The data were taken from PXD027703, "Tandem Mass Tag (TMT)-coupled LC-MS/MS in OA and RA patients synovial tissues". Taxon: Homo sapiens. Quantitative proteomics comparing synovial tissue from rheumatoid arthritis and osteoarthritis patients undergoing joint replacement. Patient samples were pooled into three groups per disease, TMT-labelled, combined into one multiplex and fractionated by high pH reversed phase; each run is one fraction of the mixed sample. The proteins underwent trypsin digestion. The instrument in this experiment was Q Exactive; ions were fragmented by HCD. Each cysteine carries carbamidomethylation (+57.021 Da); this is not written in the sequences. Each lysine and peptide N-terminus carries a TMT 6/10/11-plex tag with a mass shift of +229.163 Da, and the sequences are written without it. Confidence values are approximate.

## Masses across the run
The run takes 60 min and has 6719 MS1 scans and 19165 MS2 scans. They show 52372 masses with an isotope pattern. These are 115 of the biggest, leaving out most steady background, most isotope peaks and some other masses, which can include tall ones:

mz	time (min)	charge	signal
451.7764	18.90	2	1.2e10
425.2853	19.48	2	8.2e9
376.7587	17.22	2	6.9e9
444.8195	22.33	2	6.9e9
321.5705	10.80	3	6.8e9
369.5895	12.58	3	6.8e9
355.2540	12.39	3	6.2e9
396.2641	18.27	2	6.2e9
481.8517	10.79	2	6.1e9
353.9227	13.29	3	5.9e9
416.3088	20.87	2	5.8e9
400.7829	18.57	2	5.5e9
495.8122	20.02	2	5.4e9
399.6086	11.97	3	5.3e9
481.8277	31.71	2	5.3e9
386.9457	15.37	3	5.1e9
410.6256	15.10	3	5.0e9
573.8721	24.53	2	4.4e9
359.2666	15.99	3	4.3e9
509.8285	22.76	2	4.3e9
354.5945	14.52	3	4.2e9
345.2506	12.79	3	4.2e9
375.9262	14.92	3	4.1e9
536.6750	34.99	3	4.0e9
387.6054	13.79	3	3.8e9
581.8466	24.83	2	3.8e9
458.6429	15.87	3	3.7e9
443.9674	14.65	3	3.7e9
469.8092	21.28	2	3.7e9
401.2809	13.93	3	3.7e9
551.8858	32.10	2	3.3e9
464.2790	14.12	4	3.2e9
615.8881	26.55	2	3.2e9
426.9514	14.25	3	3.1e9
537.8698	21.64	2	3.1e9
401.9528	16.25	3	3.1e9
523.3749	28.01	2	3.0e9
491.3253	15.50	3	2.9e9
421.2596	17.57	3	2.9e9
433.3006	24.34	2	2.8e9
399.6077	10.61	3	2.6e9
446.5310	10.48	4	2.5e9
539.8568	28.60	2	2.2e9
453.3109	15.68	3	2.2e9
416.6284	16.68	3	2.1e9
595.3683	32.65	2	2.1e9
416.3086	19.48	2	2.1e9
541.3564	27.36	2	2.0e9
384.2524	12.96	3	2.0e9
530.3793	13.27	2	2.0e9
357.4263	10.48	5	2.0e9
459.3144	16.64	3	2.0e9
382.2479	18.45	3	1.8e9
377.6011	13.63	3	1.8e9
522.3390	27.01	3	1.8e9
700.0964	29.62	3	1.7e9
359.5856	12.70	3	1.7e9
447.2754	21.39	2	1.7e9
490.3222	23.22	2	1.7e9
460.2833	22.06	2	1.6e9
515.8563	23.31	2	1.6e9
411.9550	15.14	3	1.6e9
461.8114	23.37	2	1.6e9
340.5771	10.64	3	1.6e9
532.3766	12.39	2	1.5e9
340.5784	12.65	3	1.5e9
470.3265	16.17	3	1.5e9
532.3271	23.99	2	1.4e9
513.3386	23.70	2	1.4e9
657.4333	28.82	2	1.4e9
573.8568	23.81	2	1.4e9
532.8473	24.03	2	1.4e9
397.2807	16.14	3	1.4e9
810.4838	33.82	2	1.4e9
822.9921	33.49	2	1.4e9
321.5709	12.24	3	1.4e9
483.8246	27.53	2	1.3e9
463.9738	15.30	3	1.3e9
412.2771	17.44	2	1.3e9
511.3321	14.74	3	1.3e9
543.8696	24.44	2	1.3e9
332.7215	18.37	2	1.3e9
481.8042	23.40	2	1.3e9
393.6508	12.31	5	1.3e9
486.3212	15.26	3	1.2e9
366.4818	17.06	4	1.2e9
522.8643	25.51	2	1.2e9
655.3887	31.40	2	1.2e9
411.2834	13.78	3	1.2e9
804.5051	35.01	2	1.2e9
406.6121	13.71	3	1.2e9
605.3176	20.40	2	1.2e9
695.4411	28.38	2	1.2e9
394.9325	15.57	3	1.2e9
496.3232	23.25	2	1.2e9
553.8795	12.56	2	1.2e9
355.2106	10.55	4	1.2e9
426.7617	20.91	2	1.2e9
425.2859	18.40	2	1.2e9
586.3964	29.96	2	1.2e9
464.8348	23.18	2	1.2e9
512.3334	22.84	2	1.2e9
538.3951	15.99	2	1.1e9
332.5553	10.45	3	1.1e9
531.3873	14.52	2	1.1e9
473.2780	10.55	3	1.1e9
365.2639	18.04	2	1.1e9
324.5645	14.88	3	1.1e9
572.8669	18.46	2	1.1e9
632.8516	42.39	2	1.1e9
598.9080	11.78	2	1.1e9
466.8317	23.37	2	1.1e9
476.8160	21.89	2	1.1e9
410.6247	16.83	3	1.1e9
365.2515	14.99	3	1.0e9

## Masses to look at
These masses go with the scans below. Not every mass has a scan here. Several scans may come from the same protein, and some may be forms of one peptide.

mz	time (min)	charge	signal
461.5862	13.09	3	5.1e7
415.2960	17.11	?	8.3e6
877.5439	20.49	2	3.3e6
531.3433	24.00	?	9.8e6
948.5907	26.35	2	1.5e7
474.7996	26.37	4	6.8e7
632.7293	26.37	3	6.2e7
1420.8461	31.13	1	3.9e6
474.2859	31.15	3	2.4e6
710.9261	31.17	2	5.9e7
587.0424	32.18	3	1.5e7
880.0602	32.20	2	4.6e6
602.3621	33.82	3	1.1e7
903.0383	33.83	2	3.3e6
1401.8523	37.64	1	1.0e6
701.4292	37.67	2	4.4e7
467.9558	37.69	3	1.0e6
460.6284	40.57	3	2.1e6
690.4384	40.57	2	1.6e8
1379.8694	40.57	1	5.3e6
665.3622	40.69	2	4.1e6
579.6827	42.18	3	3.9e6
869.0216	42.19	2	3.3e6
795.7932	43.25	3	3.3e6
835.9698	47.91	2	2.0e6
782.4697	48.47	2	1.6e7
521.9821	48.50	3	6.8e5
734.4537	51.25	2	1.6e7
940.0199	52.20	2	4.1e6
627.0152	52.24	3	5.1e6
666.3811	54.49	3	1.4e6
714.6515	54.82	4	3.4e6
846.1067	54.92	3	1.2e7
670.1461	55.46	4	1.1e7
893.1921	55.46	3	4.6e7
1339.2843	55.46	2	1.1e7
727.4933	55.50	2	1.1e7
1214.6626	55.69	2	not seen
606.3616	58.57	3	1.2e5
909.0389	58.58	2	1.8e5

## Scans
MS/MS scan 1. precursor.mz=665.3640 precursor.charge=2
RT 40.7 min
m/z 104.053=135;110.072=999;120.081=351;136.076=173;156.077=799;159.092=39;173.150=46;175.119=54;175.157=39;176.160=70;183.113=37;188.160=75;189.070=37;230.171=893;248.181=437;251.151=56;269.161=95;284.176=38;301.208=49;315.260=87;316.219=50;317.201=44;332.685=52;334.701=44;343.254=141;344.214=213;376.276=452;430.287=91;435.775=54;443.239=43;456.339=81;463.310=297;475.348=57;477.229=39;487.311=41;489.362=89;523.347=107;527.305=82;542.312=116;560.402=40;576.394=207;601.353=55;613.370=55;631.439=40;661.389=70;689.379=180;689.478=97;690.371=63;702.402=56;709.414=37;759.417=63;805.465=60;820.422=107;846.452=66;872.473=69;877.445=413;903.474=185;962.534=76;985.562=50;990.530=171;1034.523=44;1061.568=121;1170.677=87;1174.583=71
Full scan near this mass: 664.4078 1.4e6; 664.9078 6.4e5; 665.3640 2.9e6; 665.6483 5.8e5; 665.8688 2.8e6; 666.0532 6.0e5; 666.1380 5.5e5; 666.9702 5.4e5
Match: NPTFMGLALH
Conf.: 99%
Fragment assignments: 156.077 -> y1, 269.161 -> y2, 344.214 -> b1, 542.312 -> b3, 689.379 -> b4, 820.422 -> b5, 877.445 -> b6, 990.530 -> b7, 1061.568 -> b8, 251.151 -> y2-H2O, 316.219 -> a1, 661.389 -> a4, 962.534 -> a7, 189.070 -> internal MG, 104.053 -> immonium M, 110.072 -> immonium H, 120.081 -> immonium F, 230.171 -> cleaved tag

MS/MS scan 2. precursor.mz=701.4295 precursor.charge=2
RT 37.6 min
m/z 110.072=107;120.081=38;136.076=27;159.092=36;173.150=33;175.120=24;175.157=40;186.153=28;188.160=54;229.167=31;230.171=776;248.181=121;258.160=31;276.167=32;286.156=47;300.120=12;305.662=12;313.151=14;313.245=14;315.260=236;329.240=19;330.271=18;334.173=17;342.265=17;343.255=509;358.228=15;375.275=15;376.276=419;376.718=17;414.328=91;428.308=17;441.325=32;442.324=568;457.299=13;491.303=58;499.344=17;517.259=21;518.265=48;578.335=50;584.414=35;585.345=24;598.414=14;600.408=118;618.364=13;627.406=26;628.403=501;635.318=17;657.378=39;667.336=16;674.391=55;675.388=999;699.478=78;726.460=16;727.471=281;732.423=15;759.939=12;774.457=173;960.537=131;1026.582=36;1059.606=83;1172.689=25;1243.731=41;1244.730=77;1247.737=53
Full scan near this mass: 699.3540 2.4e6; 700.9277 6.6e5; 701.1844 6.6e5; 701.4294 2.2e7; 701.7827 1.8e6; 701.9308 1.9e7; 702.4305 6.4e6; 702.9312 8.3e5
Match: LVWVPSDK
Conf.: 99%
Fragment assignments: 376.276 -> y1, 491.303 -> y2, 578.335 -> y3, 675.388 -> y4, 774.457 -> y5, 960.537 -> y6, 1059.606 -> y7, 343.255 -> b1, 442.324 -> b2, 628.403 -> b3, 727.471 -> b4, 1026.582 -> b7, 657.378 -> y4-H2O, 315.260 -> a1, 414.328 -> a2, 600.408 -> a3, 699.478 -> a4, 258.160 -> internal VW-CO, 286.156 -> internal VW, 300.120 -> internal PSD, 159.092 -> immonium W, 230.171 -> cleaved tag

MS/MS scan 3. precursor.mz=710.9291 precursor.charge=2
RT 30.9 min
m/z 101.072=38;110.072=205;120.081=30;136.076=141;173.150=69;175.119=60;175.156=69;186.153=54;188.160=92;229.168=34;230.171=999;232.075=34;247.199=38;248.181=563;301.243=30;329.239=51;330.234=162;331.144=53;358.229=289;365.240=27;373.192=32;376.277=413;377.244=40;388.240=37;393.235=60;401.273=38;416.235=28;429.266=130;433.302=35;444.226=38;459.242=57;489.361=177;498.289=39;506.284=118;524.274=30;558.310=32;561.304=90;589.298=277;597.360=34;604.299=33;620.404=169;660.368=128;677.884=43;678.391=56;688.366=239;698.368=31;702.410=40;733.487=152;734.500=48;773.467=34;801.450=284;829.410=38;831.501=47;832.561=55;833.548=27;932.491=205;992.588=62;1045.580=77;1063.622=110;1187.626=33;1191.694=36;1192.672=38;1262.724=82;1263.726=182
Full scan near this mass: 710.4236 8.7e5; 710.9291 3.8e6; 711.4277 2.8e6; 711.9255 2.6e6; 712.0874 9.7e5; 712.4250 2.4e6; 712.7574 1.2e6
Match: QACVLMIK
Conf.: 99%
Fragment assignments: 376.277 -> y1, 489.361 -> y2, 620.404 -> y3, 733.487 -> y4, 832.561 -> y5, 992.588 -> y6, 1063.622 -> y7, 358.229 -> b1, 429.266 -> b2, 589.298 -> b3, 688.366 -> b4, 801.450 -> b5, 932.491 -> b6, 1045.580 -> b7, 330.234 -> a1, 401.273 -> a2, 561.304 -> a3, 660.368 -> a4, 702.410 -> p-NH3++, 232.075 -> internal AC, 331.144 -> internal ACV, 373.192 -> internal CVL, 444.226 -> internal ACVL, 101.072 -> immonium Q, 230.171 -> cleaved tag

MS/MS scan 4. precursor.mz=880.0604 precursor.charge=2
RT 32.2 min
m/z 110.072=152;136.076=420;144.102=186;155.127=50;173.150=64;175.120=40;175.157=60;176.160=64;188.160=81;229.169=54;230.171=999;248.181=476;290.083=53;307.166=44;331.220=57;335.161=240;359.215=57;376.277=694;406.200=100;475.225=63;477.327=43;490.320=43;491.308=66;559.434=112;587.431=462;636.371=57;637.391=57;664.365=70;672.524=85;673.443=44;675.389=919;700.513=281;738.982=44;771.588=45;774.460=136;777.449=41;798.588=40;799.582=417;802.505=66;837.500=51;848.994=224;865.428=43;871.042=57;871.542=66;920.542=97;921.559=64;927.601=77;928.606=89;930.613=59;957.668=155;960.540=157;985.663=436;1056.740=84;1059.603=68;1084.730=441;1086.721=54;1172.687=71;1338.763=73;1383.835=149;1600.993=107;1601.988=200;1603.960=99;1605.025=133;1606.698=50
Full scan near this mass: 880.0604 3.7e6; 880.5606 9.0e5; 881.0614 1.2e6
Relative to scan 2, the neutral mass is about 357.26 Da heavier. Recurring here: scan 2's y1, y2, y4, y5, y6 and y7. Shifted by that mass: scan 2's b1 to 700.513 (b2 here), b2 to 799.582 (b3 here), b3 to 985.663 (b4 here), b4 to 1084.730 (b5 here), b7 to 1383.835 (b8 here).
Match: KLVWVPSDK
Conf.: 99%
Fragment assignments: 376.277 -> y1, 491.308 -> y2, 675.389 -> y4, 774.460 -> y5, 960.540 -> y6, 1059.603 -> y7, 1172.687 -> y8, 587.431 -> b1, 700.513 -> b2, 799.582 -> b3, 985.663 -> b4, 1084.730 -> b5, 1383.835 -> b8, 559.434 -> a1, 672.524 -> a2, 771.588 -> a3, 957.668 -> a4, 1056.740 -> a5, 871.542 -> p-NH3++, 230.171 -> cleaved tag

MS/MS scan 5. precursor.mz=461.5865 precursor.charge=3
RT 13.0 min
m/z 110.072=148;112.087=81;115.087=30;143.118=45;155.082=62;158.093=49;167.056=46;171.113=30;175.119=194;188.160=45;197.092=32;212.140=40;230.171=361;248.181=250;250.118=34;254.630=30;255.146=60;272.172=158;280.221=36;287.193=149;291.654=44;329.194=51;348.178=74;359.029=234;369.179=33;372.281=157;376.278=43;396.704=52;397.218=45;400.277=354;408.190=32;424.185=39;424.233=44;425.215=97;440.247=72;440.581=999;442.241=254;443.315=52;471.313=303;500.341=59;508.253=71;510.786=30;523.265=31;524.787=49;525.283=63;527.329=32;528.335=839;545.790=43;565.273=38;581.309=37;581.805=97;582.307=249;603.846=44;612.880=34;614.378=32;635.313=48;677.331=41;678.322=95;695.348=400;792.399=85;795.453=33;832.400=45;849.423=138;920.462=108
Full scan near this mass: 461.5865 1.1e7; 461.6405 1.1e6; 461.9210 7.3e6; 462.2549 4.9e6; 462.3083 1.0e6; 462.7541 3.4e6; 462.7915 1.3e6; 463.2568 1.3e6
Match: no reliable match

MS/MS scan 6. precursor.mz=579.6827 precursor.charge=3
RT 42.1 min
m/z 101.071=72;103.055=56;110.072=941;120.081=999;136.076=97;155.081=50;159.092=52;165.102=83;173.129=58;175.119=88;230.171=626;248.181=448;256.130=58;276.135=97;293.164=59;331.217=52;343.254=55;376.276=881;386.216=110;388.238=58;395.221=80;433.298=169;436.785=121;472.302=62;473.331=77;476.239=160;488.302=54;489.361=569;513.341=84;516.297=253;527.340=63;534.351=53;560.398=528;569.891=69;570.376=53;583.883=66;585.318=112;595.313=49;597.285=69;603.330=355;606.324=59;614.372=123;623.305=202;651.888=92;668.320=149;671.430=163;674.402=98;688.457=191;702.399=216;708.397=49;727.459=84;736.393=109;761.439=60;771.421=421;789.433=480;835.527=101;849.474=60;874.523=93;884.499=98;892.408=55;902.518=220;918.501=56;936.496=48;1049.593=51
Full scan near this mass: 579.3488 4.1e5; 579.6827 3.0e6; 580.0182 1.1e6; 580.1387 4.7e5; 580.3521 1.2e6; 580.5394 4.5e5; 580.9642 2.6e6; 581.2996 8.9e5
Match: TGQSVSLFQALK
Conf.: 99%
Fragment assignments: 376.276 -> y1, 489.361 -> y2, 560.398 -> y3, 688.457 -> y4, 835.527 -> y5, 331.217 -> b1, 388.238 -> b2, 516.297 -> b3, 603.330 -> b4, 702.399 -> b5, 789.433 -> b6, 902.518 -> b7, 1049.593 -> b8, 671.430 -> y4-NH3, 585.318 -> b4-H2O, 771.421 -> b6-H2O, 884.499 -> b7-H2O, 488.302 -> a3, 674.402 -> a5, 761.439 -> a6, 874.523 -> a7, 276.135 -> internal FQ, 101.071 -> immonium Q, 120.081 -> immonium F, 230.171 -> cleaved tag

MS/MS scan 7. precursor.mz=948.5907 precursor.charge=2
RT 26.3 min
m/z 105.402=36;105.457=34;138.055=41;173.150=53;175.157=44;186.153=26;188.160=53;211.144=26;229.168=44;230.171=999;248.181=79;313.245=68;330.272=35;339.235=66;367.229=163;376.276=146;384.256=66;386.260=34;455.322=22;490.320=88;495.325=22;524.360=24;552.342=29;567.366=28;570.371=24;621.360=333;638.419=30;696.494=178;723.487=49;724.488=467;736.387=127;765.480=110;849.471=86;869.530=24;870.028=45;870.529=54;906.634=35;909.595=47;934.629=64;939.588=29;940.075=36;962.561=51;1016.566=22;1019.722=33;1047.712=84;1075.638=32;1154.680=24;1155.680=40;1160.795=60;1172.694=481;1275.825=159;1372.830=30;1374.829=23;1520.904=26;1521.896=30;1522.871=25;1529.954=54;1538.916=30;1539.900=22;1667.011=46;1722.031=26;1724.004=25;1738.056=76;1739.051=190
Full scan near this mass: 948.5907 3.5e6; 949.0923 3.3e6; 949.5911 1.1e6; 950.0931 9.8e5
Match: HKPLLIDMNK
Conf.: 99%
Fragment assignments: 376.276 -> y1, 490.320 -> y2, 621.360 -> y3, 736.387 -> y4, 849.471 -> y5, 962.561 -> y6, 1075.638 -> y7, 1172.694 -> y8, 1529.954 -> y9, 765.480 -> y9++, 367.229 -> b1, 724.488 -> b2, 934.629 -> b4, 1047.712 -> b5, 524.360 -> b5++, 1160.795 -> b6, 1275.825 -> b7, 638.419 -> b7++, 1520.904 -> b9, 1154.680 -> y8-H2O, 339.235 -> a1, 696.494 -> a2, 906.634 -> a4, 1019.722 -> a5, 939.588 -> p-H2O++, 940.075 -> p-NH3++, 211.144 -> internal PL, 455.322 -> internal KP, 552.342 -> internal PLLID, 230.171 -> cleaved tag, 1521.896 -> b9 M+1

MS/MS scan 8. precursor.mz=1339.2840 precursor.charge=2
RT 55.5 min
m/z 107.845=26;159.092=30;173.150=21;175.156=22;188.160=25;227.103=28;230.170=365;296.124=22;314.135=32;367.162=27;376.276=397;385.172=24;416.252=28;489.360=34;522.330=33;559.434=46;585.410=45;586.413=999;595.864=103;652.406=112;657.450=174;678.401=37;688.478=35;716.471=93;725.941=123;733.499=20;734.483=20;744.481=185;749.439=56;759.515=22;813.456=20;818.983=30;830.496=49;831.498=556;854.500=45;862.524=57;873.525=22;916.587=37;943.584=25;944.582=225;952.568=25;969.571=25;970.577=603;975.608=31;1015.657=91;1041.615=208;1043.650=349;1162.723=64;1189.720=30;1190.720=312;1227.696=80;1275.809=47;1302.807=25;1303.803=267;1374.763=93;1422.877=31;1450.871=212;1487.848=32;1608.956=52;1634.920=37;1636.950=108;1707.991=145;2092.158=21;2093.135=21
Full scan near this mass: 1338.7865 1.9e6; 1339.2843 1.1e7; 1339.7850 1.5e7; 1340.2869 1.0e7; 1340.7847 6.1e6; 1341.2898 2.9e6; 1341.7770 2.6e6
Match: KEDLVFIFWAPESAPLK
Conf.: 99%
Fragment assignments: 376.276 -> y1, 489.360 -> y2, 586.413 -> y3, 657.450 -> y4, 744.481 -> y5, 873.525 -> y6, 970.577 -> y7, 1041.615 -> y8, 1227.696 -> y9, 1374.763 -> y10, 1487.848 -> y11, 1634.920 -> y12, 716.471 -> b2, 831.498 -> b3, 944.582 -> b4, 1043.650 -> b5, 1190.720 -> b6, 1303.803 -> b7, 1450.871 -> b8, 725.941 -> b8++, 1636.950 -> b9, 818.983 -> b9++, 1707.991 -> b10, 854.500 -> b10++, 2092.158 -> b14, 952.568 -> y7-H2O, 559.434 -> a1, 688.478 -> a2, 916.587 -> a4, 1015.657 -> a5, 1162.723 -> a6, 1275.809 -> a7, 1422.877 -> a8, 1608.956 -> a9, 227.103 -> internal PE, 296.124 -> internal PES-H2O, 314.135 -> internal PES, 385.172 -> internal APES, 159.092 -> immonium W, 230.170 -> cleaved tag

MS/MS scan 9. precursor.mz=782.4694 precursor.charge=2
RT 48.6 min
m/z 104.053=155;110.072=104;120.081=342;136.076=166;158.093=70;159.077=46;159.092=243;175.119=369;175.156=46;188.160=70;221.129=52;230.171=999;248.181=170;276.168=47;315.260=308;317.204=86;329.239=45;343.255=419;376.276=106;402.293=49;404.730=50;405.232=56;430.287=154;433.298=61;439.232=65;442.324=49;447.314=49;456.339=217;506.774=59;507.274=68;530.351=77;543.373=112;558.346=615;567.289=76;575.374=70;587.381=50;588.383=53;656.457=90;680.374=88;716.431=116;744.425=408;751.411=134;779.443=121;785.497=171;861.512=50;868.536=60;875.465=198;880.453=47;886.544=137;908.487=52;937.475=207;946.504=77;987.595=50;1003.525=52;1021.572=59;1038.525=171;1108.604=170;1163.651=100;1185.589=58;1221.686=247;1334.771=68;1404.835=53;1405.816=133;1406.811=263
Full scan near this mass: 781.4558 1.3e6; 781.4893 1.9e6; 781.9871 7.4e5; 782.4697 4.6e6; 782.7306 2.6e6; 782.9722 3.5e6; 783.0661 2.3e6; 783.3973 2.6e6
Match: IISLETYNLLR
Conf.: 99%
Fragment assignments: 175.119 -> y1, 779.443 -> y6, 908.487 -> y7, 1021.572 -> y8, 1108.604 -> y9, 1221.686 -> y10, 343.255 -> b1, 456.339 -> b2, 543.373 -> b3, 656.457 -> b4, 785.497 -> b5, 886.544 -> b6, 1163.651 -> b8, 158.093 -> y1-NH3, 868.536 -> b6-H2O, 315.260 -> a1, 136.076 -> immonium Y, 230.171 -> cleaved tag

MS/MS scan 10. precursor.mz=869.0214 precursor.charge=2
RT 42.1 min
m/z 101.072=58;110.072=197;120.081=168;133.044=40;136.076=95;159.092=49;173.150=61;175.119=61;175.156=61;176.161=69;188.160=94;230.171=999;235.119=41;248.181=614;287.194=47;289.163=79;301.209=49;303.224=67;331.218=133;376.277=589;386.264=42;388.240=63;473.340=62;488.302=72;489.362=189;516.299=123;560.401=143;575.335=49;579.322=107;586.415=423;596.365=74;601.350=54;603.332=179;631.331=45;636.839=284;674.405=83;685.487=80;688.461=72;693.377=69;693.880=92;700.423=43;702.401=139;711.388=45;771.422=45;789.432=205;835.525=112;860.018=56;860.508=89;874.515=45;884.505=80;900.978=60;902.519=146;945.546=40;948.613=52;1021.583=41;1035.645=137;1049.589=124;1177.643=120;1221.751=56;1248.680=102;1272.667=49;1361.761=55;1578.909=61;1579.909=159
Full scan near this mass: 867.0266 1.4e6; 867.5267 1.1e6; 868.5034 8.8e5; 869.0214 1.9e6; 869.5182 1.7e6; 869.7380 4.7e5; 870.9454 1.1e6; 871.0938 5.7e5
The same neutral mass as scan 6, at another charge and at about the same time. Shared peaks include that scan's b6, b7, b8, y1, y2, y3, y4 and y5.
Match: TGQSVSLFQALK
Conf.: 99%
Fragment assignments: 376.277 -> y1, 489.362 -> y2, 560.401 -> y3, 688.461 -> y4, 835.525 -> y5, 948.613 -> y6, 1035.645 -> y7, 1221.751 -> y9, 331.218 -> b1, 388.240 -> b2, 516.299 -> b3, 603.332 -> b4, 702.401 -> b5, 789.432 -> b6, 902.519 -> b7, 1049.589 -> b8, 1177.643 -> b9, 1248.680 -> b10, 1361.761 -> b11, 771.422 -> b6-H2O, 884.505 -> b7-H2O, 303.224 -> a1, 488.302 -> a3, 575.335 -> a4, 674.405 -> a5, 860.018 -> p-H2O++, 860.508 -> p-NH3++, 101.072 -> immonium Q, 120.081 -> immonium F, 230.171 -> cleaved tag

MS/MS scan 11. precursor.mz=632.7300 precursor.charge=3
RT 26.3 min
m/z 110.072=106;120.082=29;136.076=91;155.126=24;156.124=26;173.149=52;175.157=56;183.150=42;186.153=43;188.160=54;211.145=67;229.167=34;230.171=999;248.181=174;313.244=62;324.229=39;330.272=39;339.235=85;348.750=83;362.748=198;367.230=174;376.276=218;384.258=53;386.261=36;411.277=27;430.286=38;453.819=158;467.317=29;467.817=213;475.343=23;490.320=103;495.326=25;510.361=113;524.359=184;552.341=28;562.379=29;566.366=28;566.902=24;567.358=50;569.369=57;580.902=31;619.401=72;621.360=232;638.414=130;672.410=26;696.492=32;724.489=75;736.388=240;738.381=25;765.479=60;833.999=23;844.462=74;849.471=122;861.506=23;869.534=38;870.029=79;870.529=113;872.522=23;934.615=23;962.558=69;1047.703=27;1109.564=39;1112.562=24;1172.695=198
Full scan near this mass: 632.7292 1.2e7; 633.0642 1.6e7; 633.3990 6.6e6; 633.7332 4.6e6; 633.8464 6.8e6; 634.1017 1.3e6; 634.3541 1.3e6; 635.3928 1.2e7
Same neutral mass as scan 7, in a different charge state and at about the same time. Recurring here: that scan's y1, y2, y3, y4, y5, y6, y8 and y9++.
Match: HKPLLIDMNK
Conf.: 99%
Fragment assignments: 376.276 -> y1, 490.320 -> y2, 621.360 -> y3, 736.388 -> y4, 849.471 -> y5, 962.558 -> y6, 1172.695 -> y8, 765.479 -> y9++, 367.230 -> b1, 724.489 -> b2, 362.748 -> b2++, 411.277 -> b3++, 467.817 -> b4++, 1047.703 -> b5, 524.359 -> b5++, 580.902 -> b6++, 638.414 -> b7++, 339.235 -> a1, 696.492 -> a2, 183.150 -> internal PL-CO, 211.145 -> internal PL, 324.229 -> internal PLL, 552.341 -> internal PLLID, 110.072 -> immonium H, 230.171 -> cleaved tag

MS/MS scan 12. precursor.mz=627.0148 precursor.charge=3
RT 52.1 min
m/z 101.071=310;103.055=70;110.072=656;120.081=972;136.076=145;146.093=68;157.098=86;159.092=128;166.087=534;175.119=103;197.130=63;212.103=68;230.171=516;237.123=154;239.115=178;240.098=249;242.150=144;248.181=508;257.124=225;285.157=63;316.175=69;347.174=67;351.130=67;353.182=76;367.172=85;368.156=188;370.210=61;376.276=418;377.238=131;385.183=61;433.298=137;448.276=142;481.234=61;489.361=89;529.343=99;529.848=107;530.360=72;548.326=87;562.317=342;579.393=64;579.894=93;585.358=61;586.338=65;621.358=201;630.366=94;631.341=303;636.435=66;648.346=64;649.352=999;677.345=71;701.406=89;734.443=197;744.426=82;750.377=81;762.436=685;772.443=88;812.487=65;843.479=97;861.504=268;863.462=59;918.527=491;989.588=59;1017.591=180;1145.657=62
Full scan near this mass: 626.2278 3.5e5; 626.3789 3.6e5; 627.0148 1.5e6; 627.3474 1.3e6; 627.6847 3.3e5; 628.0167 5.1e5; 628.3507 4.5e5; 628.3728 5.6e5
Match: FANSLVGVQQQLQAF
Conf.: 99%
Fragment assignments: 166.087 -> y1, 237.123 -> y2, 377.238 -> b1, 448.276 -> b2, 562.317 -> b3, 649.352 -> b4, 762.436 -> b5, 861.504 -> b6, 918.527 -> b7, 1017.591 -> b8, 1145.657 -> b9, 347.174 -> y3-H2O, 631.341 -> b4-H2O, 744.426 -> b5-H2O, 621.358 -> a4, 734.443 -> a5, 157.098 -> internal VG, 242.150 -> internal QL, 257.124 -> internal QQ, 285.157 -> internal GVQ, 370.210 -> internal QQL, 385.183 -> internal QQQ, 101.071 -> immonium Q, 120.081 -> immonium F, 230.171 -> cleaved tag

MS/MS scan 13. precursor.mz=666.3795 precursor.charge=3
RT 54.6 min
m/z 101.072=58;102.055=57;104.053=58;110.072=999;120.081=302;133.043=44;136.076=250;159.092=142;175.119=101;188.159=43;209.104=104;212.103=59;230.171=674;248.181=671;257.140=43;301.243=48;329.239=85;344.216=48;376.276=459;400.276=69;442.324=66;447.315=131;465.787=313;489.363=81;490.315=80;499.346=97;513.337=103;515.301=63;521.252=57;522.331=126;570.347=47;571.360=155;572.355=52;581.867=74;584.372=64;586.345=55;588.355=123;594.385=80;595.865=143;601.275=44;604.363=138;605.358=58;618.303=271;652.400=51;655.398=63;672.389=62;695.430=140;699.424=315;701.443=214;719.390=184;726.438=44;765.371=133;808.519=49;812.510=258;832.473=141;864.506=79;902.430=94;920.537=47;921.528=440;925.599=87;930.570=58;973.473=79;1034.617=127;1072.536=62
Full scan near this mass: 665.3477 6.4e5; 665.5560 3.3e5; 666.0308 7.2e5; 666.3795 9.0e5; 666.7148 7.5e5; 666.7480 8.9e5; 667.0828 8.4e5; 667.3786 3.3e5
Match: VLEQLIVAHFPMQSR
Conf.: 99%
Fragment assignments: 175.119 -> y1, 521.252 -> y4, 618.303 -> y5, 765.371 -> y6, 902.430 -> y7, 973.473 -> y8, 1072.536 -> y9, 329.239 -> b1, 442.324 -> b2, 571.360 -> b3, 699.424 -> b4, 812.510 -> b5, 925.599 -> b6, 601.275 -> y5-NH3, 301.243 -> a1, 101.072 -> immonium Q, 102.055 -> immonium E, 104.053 -> immonium M, 110.072 -> immonium H, 120.081 -> immonium F, 230.171 -> cleaved tag

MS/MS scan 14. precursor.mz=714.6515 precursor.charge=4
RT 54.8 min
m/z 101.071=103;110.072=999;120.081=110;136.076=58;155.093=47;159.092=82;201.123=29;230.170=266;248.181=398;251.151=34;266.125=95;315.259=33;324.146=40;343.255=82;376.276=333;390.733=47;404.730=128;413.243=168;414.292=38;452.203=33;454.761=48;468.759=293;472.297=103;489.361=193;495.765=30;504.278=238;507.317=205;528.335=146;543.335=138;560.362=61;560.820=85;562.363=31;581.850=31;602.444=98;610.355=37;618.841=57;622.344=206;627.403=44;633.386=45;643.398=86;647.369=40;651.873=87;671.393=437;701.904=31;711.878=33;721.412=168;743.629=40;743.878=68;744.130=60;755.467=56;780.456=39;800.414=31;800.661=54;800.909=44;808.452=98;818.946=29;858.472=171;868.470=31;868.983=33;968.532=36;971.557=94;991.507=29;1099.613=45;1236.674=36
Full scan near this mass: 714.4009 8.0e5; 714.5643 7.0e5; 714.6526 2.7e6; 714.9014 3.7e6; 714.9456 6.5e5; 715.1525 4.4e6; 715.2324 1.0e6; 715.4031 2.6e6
Match: LEAQHQALVTLWHQLHVDMK
Conf.: 99%
Fragment assignments: 376.276 -> y1, 507.317 -> y2, 622.344 -> y3, 721.412 -> y4, 858.472 -> y5, 971.557 -> y6, 1099.613 -> y7, 1236.674 -> y8, 618.841 -> y8++, 711.878 -> y9++, 818.946 -> y11++, 343.255 -> b1, 472.297 -> b2, 543.335 -> b3, 671.393 -> b4, 808.452 -> b5, 404.730 -> b5++, 468.759 -> b6++, 504.278 -> b7++, 560.820 -> b8++, 610.355 -> b9++, 495.765 -> b7-NH3++, 651.873 -> b10-H2O++, 315.259 -> a1, 643.398 -> a4, 780.456 -> a5, 201.123 -> internal VT, 251.151 -> internal LH, 266.125 -> internal QH, 324.146 -> internal WH, 452.203 -> internal WHQ, 101.071 -> immonium Q, 110.072 -> immonium H, 159.092 -> immonium W, 230.170 -> cleaved tag

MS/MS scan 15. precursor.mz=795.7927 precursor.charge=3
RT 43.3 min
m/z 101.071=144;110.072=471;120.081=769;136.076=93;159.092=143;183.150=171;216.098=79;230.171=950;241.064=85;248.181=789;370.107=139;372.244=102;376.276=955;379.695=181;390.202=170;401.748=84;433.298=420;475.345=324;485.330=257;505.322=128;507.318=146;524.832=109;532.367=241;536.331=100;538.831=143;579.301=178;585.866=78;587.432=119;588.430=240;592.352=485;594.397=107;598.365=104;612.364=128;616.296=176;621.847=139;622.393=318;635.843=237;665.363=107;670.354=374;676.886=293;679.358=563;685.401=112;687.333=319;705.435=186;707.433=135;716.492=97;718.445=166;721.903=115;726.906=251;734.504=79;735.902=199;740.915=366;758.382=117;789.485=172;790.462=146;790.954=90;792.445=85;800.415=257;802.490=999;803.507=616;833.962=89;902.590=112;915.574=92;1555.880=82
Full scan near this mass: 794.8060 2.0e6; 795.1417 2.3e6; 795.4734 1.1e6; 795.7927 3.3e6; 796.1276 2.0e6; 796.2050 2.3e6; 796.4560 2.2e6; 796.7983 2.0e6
Match: CRPDQLTGLSLLPLSEK
Conf.: 99%
Fragment assignments: 376.276 -> y1, 505.322 -> y2, 592.352 -> y3, 705.435 -> y4, 802.490 -> y5, 401.748 -> y5++, 915.574 -> y6, 390.202 -> b1, 758.382 -> b4, 379.695 -> b4++, 579.301 -> b8++, 635.843 -> b9++, 679.358 -> b10++, 735.902 -> b11++, 792.445 -> b12++, 670.354 -> b10-H2O++, 101.071 -> immonium Q, 230.171 -> cleaved tag

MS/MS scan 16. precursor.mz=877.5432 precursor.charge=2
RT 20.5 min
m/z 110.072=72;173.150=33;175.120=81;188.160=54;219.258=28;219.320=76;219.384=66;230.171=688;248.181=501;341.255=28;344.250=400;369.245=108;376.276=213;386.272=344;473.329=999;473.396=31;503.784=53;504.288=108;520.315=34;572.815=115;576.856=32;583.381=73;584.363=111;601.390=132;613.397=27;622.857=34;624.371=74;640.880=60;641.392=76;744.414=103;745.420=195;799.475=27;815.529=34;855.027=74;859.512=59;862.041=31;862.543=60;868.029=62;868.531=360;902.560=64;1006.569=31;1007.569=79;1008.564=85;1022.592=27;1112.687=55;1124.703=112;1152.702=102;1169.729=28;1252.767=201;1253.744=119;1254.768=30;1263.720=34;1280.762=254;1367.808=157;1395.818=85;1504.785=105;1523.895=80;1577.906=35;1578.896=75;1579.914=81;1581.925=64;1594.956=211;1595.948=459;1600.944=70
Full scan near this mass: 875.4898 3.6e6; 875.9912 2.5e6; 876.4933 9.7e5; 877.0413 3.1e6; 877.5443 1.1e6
Match: RPASPISTIQPK selected as M+1
Conf.: 99%
Fragment assignments: 376.276 -> y1, 473.329 -> y2, 601.390 -> y3, 815.529 -> y5, 902.560 -> y6, 1112.687 -> y8, 1367.808 -> y11, 386.272 -> b1, 641.392 -> b4, 520.315 -> b8++, 1152.702 -> b9, 576.856 -> b9++, 1280.762 -> b10, 640.880 -> b10++, 583.381 -> y3-H2O, 584.363 -> y3-NH3, 1252.767 -> y10-H2O, 1253.744 -> y10-NH3, 624.371 -> b4-NH3, 1022.592 -> b8-NH3, 1263.720 -> b10-NH3, 613.397 -> a4, 1124.703 -> a9, 868.029 -> p-H2O++, 868.531 -> p-NH3++, 230.171 -> cleaved tag

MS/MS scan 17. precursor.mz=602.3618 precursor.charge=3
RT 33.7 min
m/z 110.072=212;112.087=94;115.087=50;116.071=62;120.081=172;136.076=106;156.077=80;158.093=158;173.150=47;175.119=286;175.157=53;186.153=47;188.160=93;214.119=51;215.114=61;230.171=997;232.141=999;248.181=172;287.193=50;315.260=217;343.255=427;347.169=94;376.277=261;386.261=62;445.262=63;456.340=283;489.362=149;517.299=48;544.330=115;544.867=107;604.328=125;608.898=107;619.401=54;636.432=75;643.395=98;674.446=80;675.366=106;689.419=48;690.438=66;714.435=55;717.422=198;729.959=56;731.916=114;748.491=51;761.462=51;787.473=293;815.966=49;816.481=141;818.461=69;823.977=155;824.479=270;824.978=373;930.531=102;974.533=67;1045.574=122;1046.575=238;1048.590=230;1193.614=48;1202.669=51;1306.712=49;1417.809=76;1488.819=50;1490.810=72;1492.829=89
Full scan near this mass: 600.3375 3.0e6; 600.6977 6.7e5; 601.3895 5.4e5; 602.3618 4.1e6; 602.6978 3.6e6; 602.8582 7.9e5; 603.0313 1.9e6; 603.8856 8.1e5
Match: LIFAGKQLEDGR
Conf.: 99%
Fragment assignments: 175.119 -> y1, 232.141 -> y2, 347.169 -> y3, 1202.669 -> y9, 731.916 -> y11++, 343.255 -> b1, 456.340 -> b2, 674.446 -> b4, 544.867 -> b6++, 608.898 -> b7++, 729.959 -> b9++, 787.473 -> b10++, 158.093 -> y1-NH3, 215.114 -> y2-NH3, 315.260 -> a1, 112.087 -> immonium R-NH3, 120.081 -> immonium F, 230.171 -> cleaved tag

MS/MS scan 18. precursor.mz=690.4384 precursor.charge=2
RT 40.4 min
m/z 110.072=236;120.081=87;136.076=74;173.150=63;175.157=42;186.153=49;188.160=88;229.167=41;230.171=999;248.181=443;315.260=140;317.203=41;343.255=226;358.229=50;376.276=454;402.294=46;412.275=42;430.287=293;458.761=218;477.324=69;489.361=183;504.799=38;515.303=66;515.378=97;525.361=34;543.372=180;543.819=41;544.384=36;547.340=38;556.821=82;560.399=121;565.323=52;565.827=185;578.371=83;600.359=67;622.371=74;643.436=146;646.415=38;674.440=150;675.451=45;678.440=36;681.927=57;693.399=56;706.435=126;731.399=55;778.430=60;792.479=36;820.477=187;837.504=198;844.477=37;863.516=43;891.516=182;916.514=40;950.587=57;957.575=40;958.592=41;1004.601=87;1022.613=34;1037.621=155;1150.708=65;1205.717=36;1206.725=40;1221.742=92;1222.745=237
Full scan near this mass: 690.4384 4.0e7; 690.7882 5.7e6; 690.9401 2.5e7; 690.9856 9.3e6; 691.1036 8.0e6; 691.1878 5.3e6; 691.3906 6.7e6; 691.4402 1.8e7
Match: LSIYNALK
Conf.: 99%
Fragment assignments: 376.276 -> y1, 489.361 -> y2, 560.399 -> y3, 674.440 -> y4, 837.504 -> y5, 950.587 -> y6, 1037.621 -> y7, 343.255 -> b1, 430.287 -> b2, 543.372 -> b3, 706.435 -> b4, 820.477 -> b5, 891.516 -> b6, 1004.601 -> b7, 412.275 -> b2-H2O, 525.361 -> b3-H2O, 315.260 -> a1, 402.294 -> a2, 515.378 -> a3, 678.440 -> a4, 792.479 -> a5, 863.516 -> a6, 681.927 -> p-NH3++, 136.076 -> immonium Y, 230.171 -> cleaved tag
Probably co-isolated: QLEMILNKPGLK, charge 3, m/z 691.10; its peaks: 600.359 -> b3, 643.436 -> y4, 731.399 -> b4, 844.477 -> b5

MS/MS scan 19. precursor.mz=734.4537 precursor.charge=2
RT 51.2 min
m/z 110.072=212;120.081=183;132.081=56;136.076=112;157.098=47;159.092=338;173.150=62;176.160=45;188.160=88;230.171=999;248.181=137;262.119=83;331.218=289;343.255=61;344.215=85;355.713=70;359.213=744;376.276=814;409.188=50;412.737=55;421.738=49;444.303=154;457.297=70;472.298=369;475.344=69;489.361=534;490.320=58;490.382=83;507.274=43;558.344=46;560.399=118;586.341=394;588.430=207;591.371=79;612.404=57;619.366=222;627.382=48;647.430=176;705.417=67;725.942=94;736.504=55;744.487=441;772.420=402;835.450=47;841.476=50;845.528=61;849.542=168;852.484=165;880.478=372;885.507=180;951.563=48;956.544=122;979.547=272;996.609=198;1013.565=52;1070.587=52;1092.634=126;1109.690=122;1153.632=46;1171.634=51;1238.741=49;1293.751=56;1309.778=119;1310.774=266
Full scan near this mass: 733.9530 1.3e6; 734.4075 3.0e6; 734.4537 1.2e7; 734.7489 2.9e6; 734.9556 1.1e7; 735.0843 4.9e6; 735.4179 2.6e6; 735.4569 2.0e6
Match: EIFNFVLK
Conf.: 99%
Fragment assignments: 376.276 -> y1, 489.361 -> y2, 588.430 -> y3, 849.542 -> y5, 996.609 -> y6, 1109.690 -> y7, 359.213 -> b1, 472.298 -> b2, 619.366 -> b3, 880.478 -> b5, 979.547 -> b6, 1092.634 -> b7, 331.218 -> a1, 444.303 -> a2, 591.371 -> a3, 852.484 -> a5, 725.942 -> p-NH3++, 262.119 -> internal FN, 409.188 -> internal FNF, 120.081 -> immonium F, 230.171 -> cleaved tag

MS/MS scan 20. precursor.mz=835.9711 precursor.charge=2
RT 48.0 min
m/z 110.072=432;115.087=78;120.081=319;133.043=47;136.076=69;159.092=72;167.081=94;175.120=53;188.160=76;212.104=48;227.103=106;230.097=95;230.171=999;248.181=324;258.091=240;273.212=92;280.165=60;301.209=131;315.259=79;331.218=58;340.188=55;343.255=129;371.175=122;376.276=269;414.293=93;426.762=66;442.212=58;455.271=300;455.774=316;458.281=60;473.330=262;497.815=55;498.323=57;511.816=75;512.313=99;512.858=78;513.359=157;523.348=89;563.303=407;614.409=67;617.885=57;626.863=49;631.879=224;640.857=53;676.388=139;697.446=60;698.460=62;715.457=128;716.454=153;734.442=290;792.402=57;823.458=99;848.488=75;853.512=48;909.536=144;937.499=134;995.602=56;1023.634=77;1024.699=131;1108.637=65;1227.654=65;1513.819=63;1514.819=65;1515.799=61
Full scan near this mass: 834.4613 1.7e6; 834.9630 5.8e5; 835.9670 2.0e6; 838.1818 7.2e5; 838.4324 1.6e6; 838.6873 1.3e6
Match: AFDLFNPNFK
Conf.: 99%
Fragment assignments: 376.276 -> y1, 523.348 -> y2, 734.442 -> y4, 848.488 -> y5, 1108.637 -> y7, 301.209 -> b1, 563.303 -> b3, 676.388 -> b4, 823.458 -> b5, 937.499 -> b6, 273.212 -> a1, 120.081 -> immonium F, 230.171 -> cleaved tag

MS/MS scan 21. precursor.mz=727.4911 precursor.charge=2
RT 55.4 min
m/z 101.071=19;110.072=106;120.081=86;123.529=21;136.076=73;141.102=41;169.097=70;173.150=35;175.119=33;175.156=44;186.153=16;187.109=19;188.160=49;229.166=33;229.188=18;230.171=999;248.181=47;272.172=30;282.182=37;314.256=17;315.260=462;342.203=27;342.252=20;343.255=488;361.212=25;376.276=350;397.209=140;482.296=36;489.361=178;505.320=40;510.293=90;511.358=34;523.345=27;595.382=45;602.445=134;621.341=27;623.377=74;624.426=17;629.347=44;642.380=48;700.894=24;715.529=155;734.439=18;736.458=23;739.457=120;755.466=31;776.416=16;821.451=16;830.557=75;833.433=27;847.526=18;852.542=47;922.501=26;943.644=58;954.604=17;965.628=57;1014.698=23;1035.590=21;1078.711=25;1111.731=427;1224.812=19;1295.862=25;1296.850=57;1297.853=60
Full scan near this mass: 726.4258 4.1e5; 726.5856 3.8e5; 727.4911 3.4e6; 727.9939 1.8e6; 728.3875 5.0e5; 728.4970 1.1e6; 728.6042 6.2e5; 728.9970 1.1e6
Match: IPALDLLIK
Conf.: 99%
Fragment assignments: 376.276 -> y1, 489.361 -> y2, 602.445 -> y3, 715.529 -> y4, 830.557 -> y5, 943.644 -> y6, 1111.731 -> y8, 343.255 -> b1, 624.426 -> b4, 739.457 -> b5, 852.542 -> b6, 965.628 -> b7, 1078.711 -> b8, 315.260 -> a1, 141.102 -> internal PA-CO, 169.097 -> internal PA, 282.182 -> internal PAL, 342.203 -> internal LDL, 397.209 -> internal PALD, 510.293 -> internal PALDL, 623.377 -> internal PALDLL, 230.171 -> cleaved tag

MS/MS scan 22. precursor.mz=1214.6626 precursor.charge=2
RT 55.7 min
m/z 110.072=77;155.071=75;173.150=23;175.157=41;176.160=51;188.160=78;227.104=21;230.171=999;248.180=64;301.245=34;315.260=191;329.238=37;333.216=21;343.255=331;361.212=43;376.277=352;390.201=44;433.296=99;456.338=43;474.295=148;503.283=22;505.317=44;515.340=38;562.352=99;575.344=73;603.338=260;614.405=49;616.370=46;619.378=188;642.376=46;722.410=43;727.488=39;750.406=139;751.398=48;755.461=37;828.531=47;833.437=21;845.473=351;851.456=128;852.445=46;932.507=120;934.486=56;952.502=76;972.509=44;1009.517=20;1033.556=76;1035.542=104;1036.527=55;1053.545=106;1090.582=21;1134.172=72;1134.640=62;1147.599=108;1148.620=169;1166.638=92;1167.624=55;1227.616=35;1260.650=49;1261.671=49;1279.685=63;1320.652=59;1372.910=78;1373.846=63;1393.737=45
Match: IMEFTTTLLNTSPEGWK selected as M+2
Conf.: 99%
Fragment assignments: 376.277 -> y1, 562.352 -> y2, 619.378 -> y3, 845.473 -> y5, 932.507 -> y6, 1033.556 -> y7, 1147.599 -> y8, 343.255 -> b1, 474.295 -> b2, 603.338 -> b3, 750.406 -> b4, 851.456 -> b5, 952.502 -> b6, 1053.545 -> b7, 1166.638 -> b8, 833.437 -> b5-H2O, 934.486 -> b6-H2O, 1035.542 -> b7-H2O, 1148.620 -> b8-H2O, 315.260 -> a1, 575.344 -> a3, 722.410 -> a4, 227.104 -> internal PE, 230.171 -> cleaved tag

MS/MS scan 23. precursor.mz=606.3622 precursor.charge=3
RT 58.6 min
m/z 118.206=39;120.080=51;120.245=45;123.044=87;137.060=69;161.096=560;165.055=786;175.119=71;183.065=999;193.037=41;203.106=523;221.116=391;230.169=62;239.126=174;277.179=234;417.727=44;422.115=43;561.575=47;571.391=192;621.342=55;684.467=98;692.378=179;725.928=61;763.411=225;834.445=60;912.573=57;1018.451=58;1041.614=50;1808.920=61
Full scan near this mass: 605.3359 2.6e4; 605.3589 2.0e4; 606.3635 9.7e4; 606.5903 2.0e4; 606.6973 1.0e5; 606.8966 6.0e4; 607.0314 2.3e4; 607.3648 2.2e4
Match: EVYAAAAEVLGLILR
Conf.: 95%
Fragment assignments: 175.119 -> y1, 571.391 -> y5, 684.467 -> y6, 912.573 -> y8, 621.342 -> b3, 692.378 -> b4, 763.411 -> b5, 834.445 -> b6, 230.169 -> cleaved tag

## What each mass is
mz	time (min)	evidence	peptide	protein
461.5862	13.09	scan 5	unlabelled	-
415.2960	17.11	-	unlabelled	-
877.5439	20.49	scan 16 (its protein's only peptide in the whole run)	RPASPISTIQPK selected as M+1	C8G (rests on one peptide)
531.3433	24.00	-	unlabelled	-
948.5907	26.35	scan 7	HKPLLIDMNK	PLEC
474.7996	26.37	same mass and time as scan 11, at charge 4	HKPLLIDMNK	PLEC
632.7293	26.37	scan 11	HKPLLIDMNK	PLEC
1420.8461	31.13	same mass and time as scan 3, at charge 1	QACVLMIK	MYH9
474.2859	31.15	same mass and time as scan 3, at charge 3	QACVLMIK	MYH9
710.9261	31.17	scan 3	QACVLMIK	MYH9
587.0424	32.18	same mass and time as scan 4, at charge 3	KLVWVPSDK	MYH9
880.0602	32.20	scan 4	KLVWVPSDK	MYH9
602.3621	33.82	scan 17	LIFAGKQLEDGR	UBA52 (or a close relative)
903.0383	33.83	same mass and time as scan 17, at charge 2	LIFAGKQLEDGR	UBA52 (or a close relative)
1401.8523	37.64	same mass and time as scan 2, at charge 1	LVWVPSDK	MYH9
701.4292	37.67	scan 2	LVWVPSDK	MYH9
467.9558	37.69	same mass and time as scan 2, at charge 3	LVWVPSDK	MYH9
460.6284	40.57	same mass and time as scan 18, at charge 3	LSIYNALK	PLEC
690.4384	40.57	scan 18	LSIYNALK	PLEC
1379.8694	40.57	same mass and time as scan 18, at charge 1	LSIYNALK	PLEC
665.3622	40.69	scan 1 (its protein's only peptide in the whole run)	NPTFMGLALH	AP2A2 (rests on one peptide)
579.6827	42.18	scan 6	TGQSVSLFQALK	PLEC
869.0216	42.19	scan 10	TGQSVSLFQALK	PLEC
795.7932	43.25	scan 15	CRPDQLTGLSLLPLSEK	PLEC
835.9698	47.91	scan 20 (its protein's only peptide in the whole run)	AFDLFNPNFK	MRPS23 (rests on one peptide)
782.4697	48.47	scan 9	IISLETYNLLR	PLEC
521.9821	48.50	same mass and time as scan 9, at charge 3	IISLETYNLLR	PLEC
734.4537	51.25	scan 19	EIFNFVLK	PRKDC
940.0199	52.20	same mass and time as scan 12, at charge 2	FANSLVGVQQQLQAF	SPTBN1
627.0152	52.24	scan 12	FANSLVGVQQQLQAF	SPTBN1
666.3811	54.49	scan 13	VLEQLIVAHFPMQSR	PRKDC
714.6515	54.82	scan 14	LEAQHQALVTLWHQLHVDMK	PLEC
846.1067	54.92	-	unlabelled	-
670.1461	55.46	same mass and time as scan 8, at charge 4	KEDLVFIFWAPESAPLK	CFL1 (or a close relative)
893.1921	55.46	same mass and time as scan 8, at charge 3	KEDLVFIFWAPESAPLK	CFL1 (or a close relative)
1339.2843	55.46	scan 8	KEDLVFIFWAPESAPLK	CFL1 (or a close relative)
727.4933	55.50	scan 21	IPALDLLIK	PRKDC
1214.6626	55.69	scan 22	IMEFTTTLLNTSPEGWK selected as M+2	PRKDC
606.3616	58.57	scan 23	EVYAAAAEVLGLILR	PRKDC
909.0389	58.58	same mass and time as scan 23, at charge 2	EVYAAAAEVLGLILR	PRKDC

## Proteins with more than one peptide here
- Scans 2, 3 and 4: 3 peptides of Myosin-9 (MYH9, P35579). These scans cover residues 30-38 and 738-745 of its 1960 residues.
- Scans 6, 7, 9, 10, 11, 14, 15 and 18: 6 peptides of Plectin (PLEC, Q15149). These scans cover residues 337-346, 1009-1028, 3175-3182, 3247-3258, 3336-3352 and 3794-3804 of its 4684 residues.
- Scans 13, 19, 21, 22 and 23: 5 peptides of DNA-dependent protein kinase catalytic subunit (PRKDC, P78527). These scans cover residues 125-133, 247-254, 1341-1357, 1713-1727 and 2314-2328 of its 4128 residues.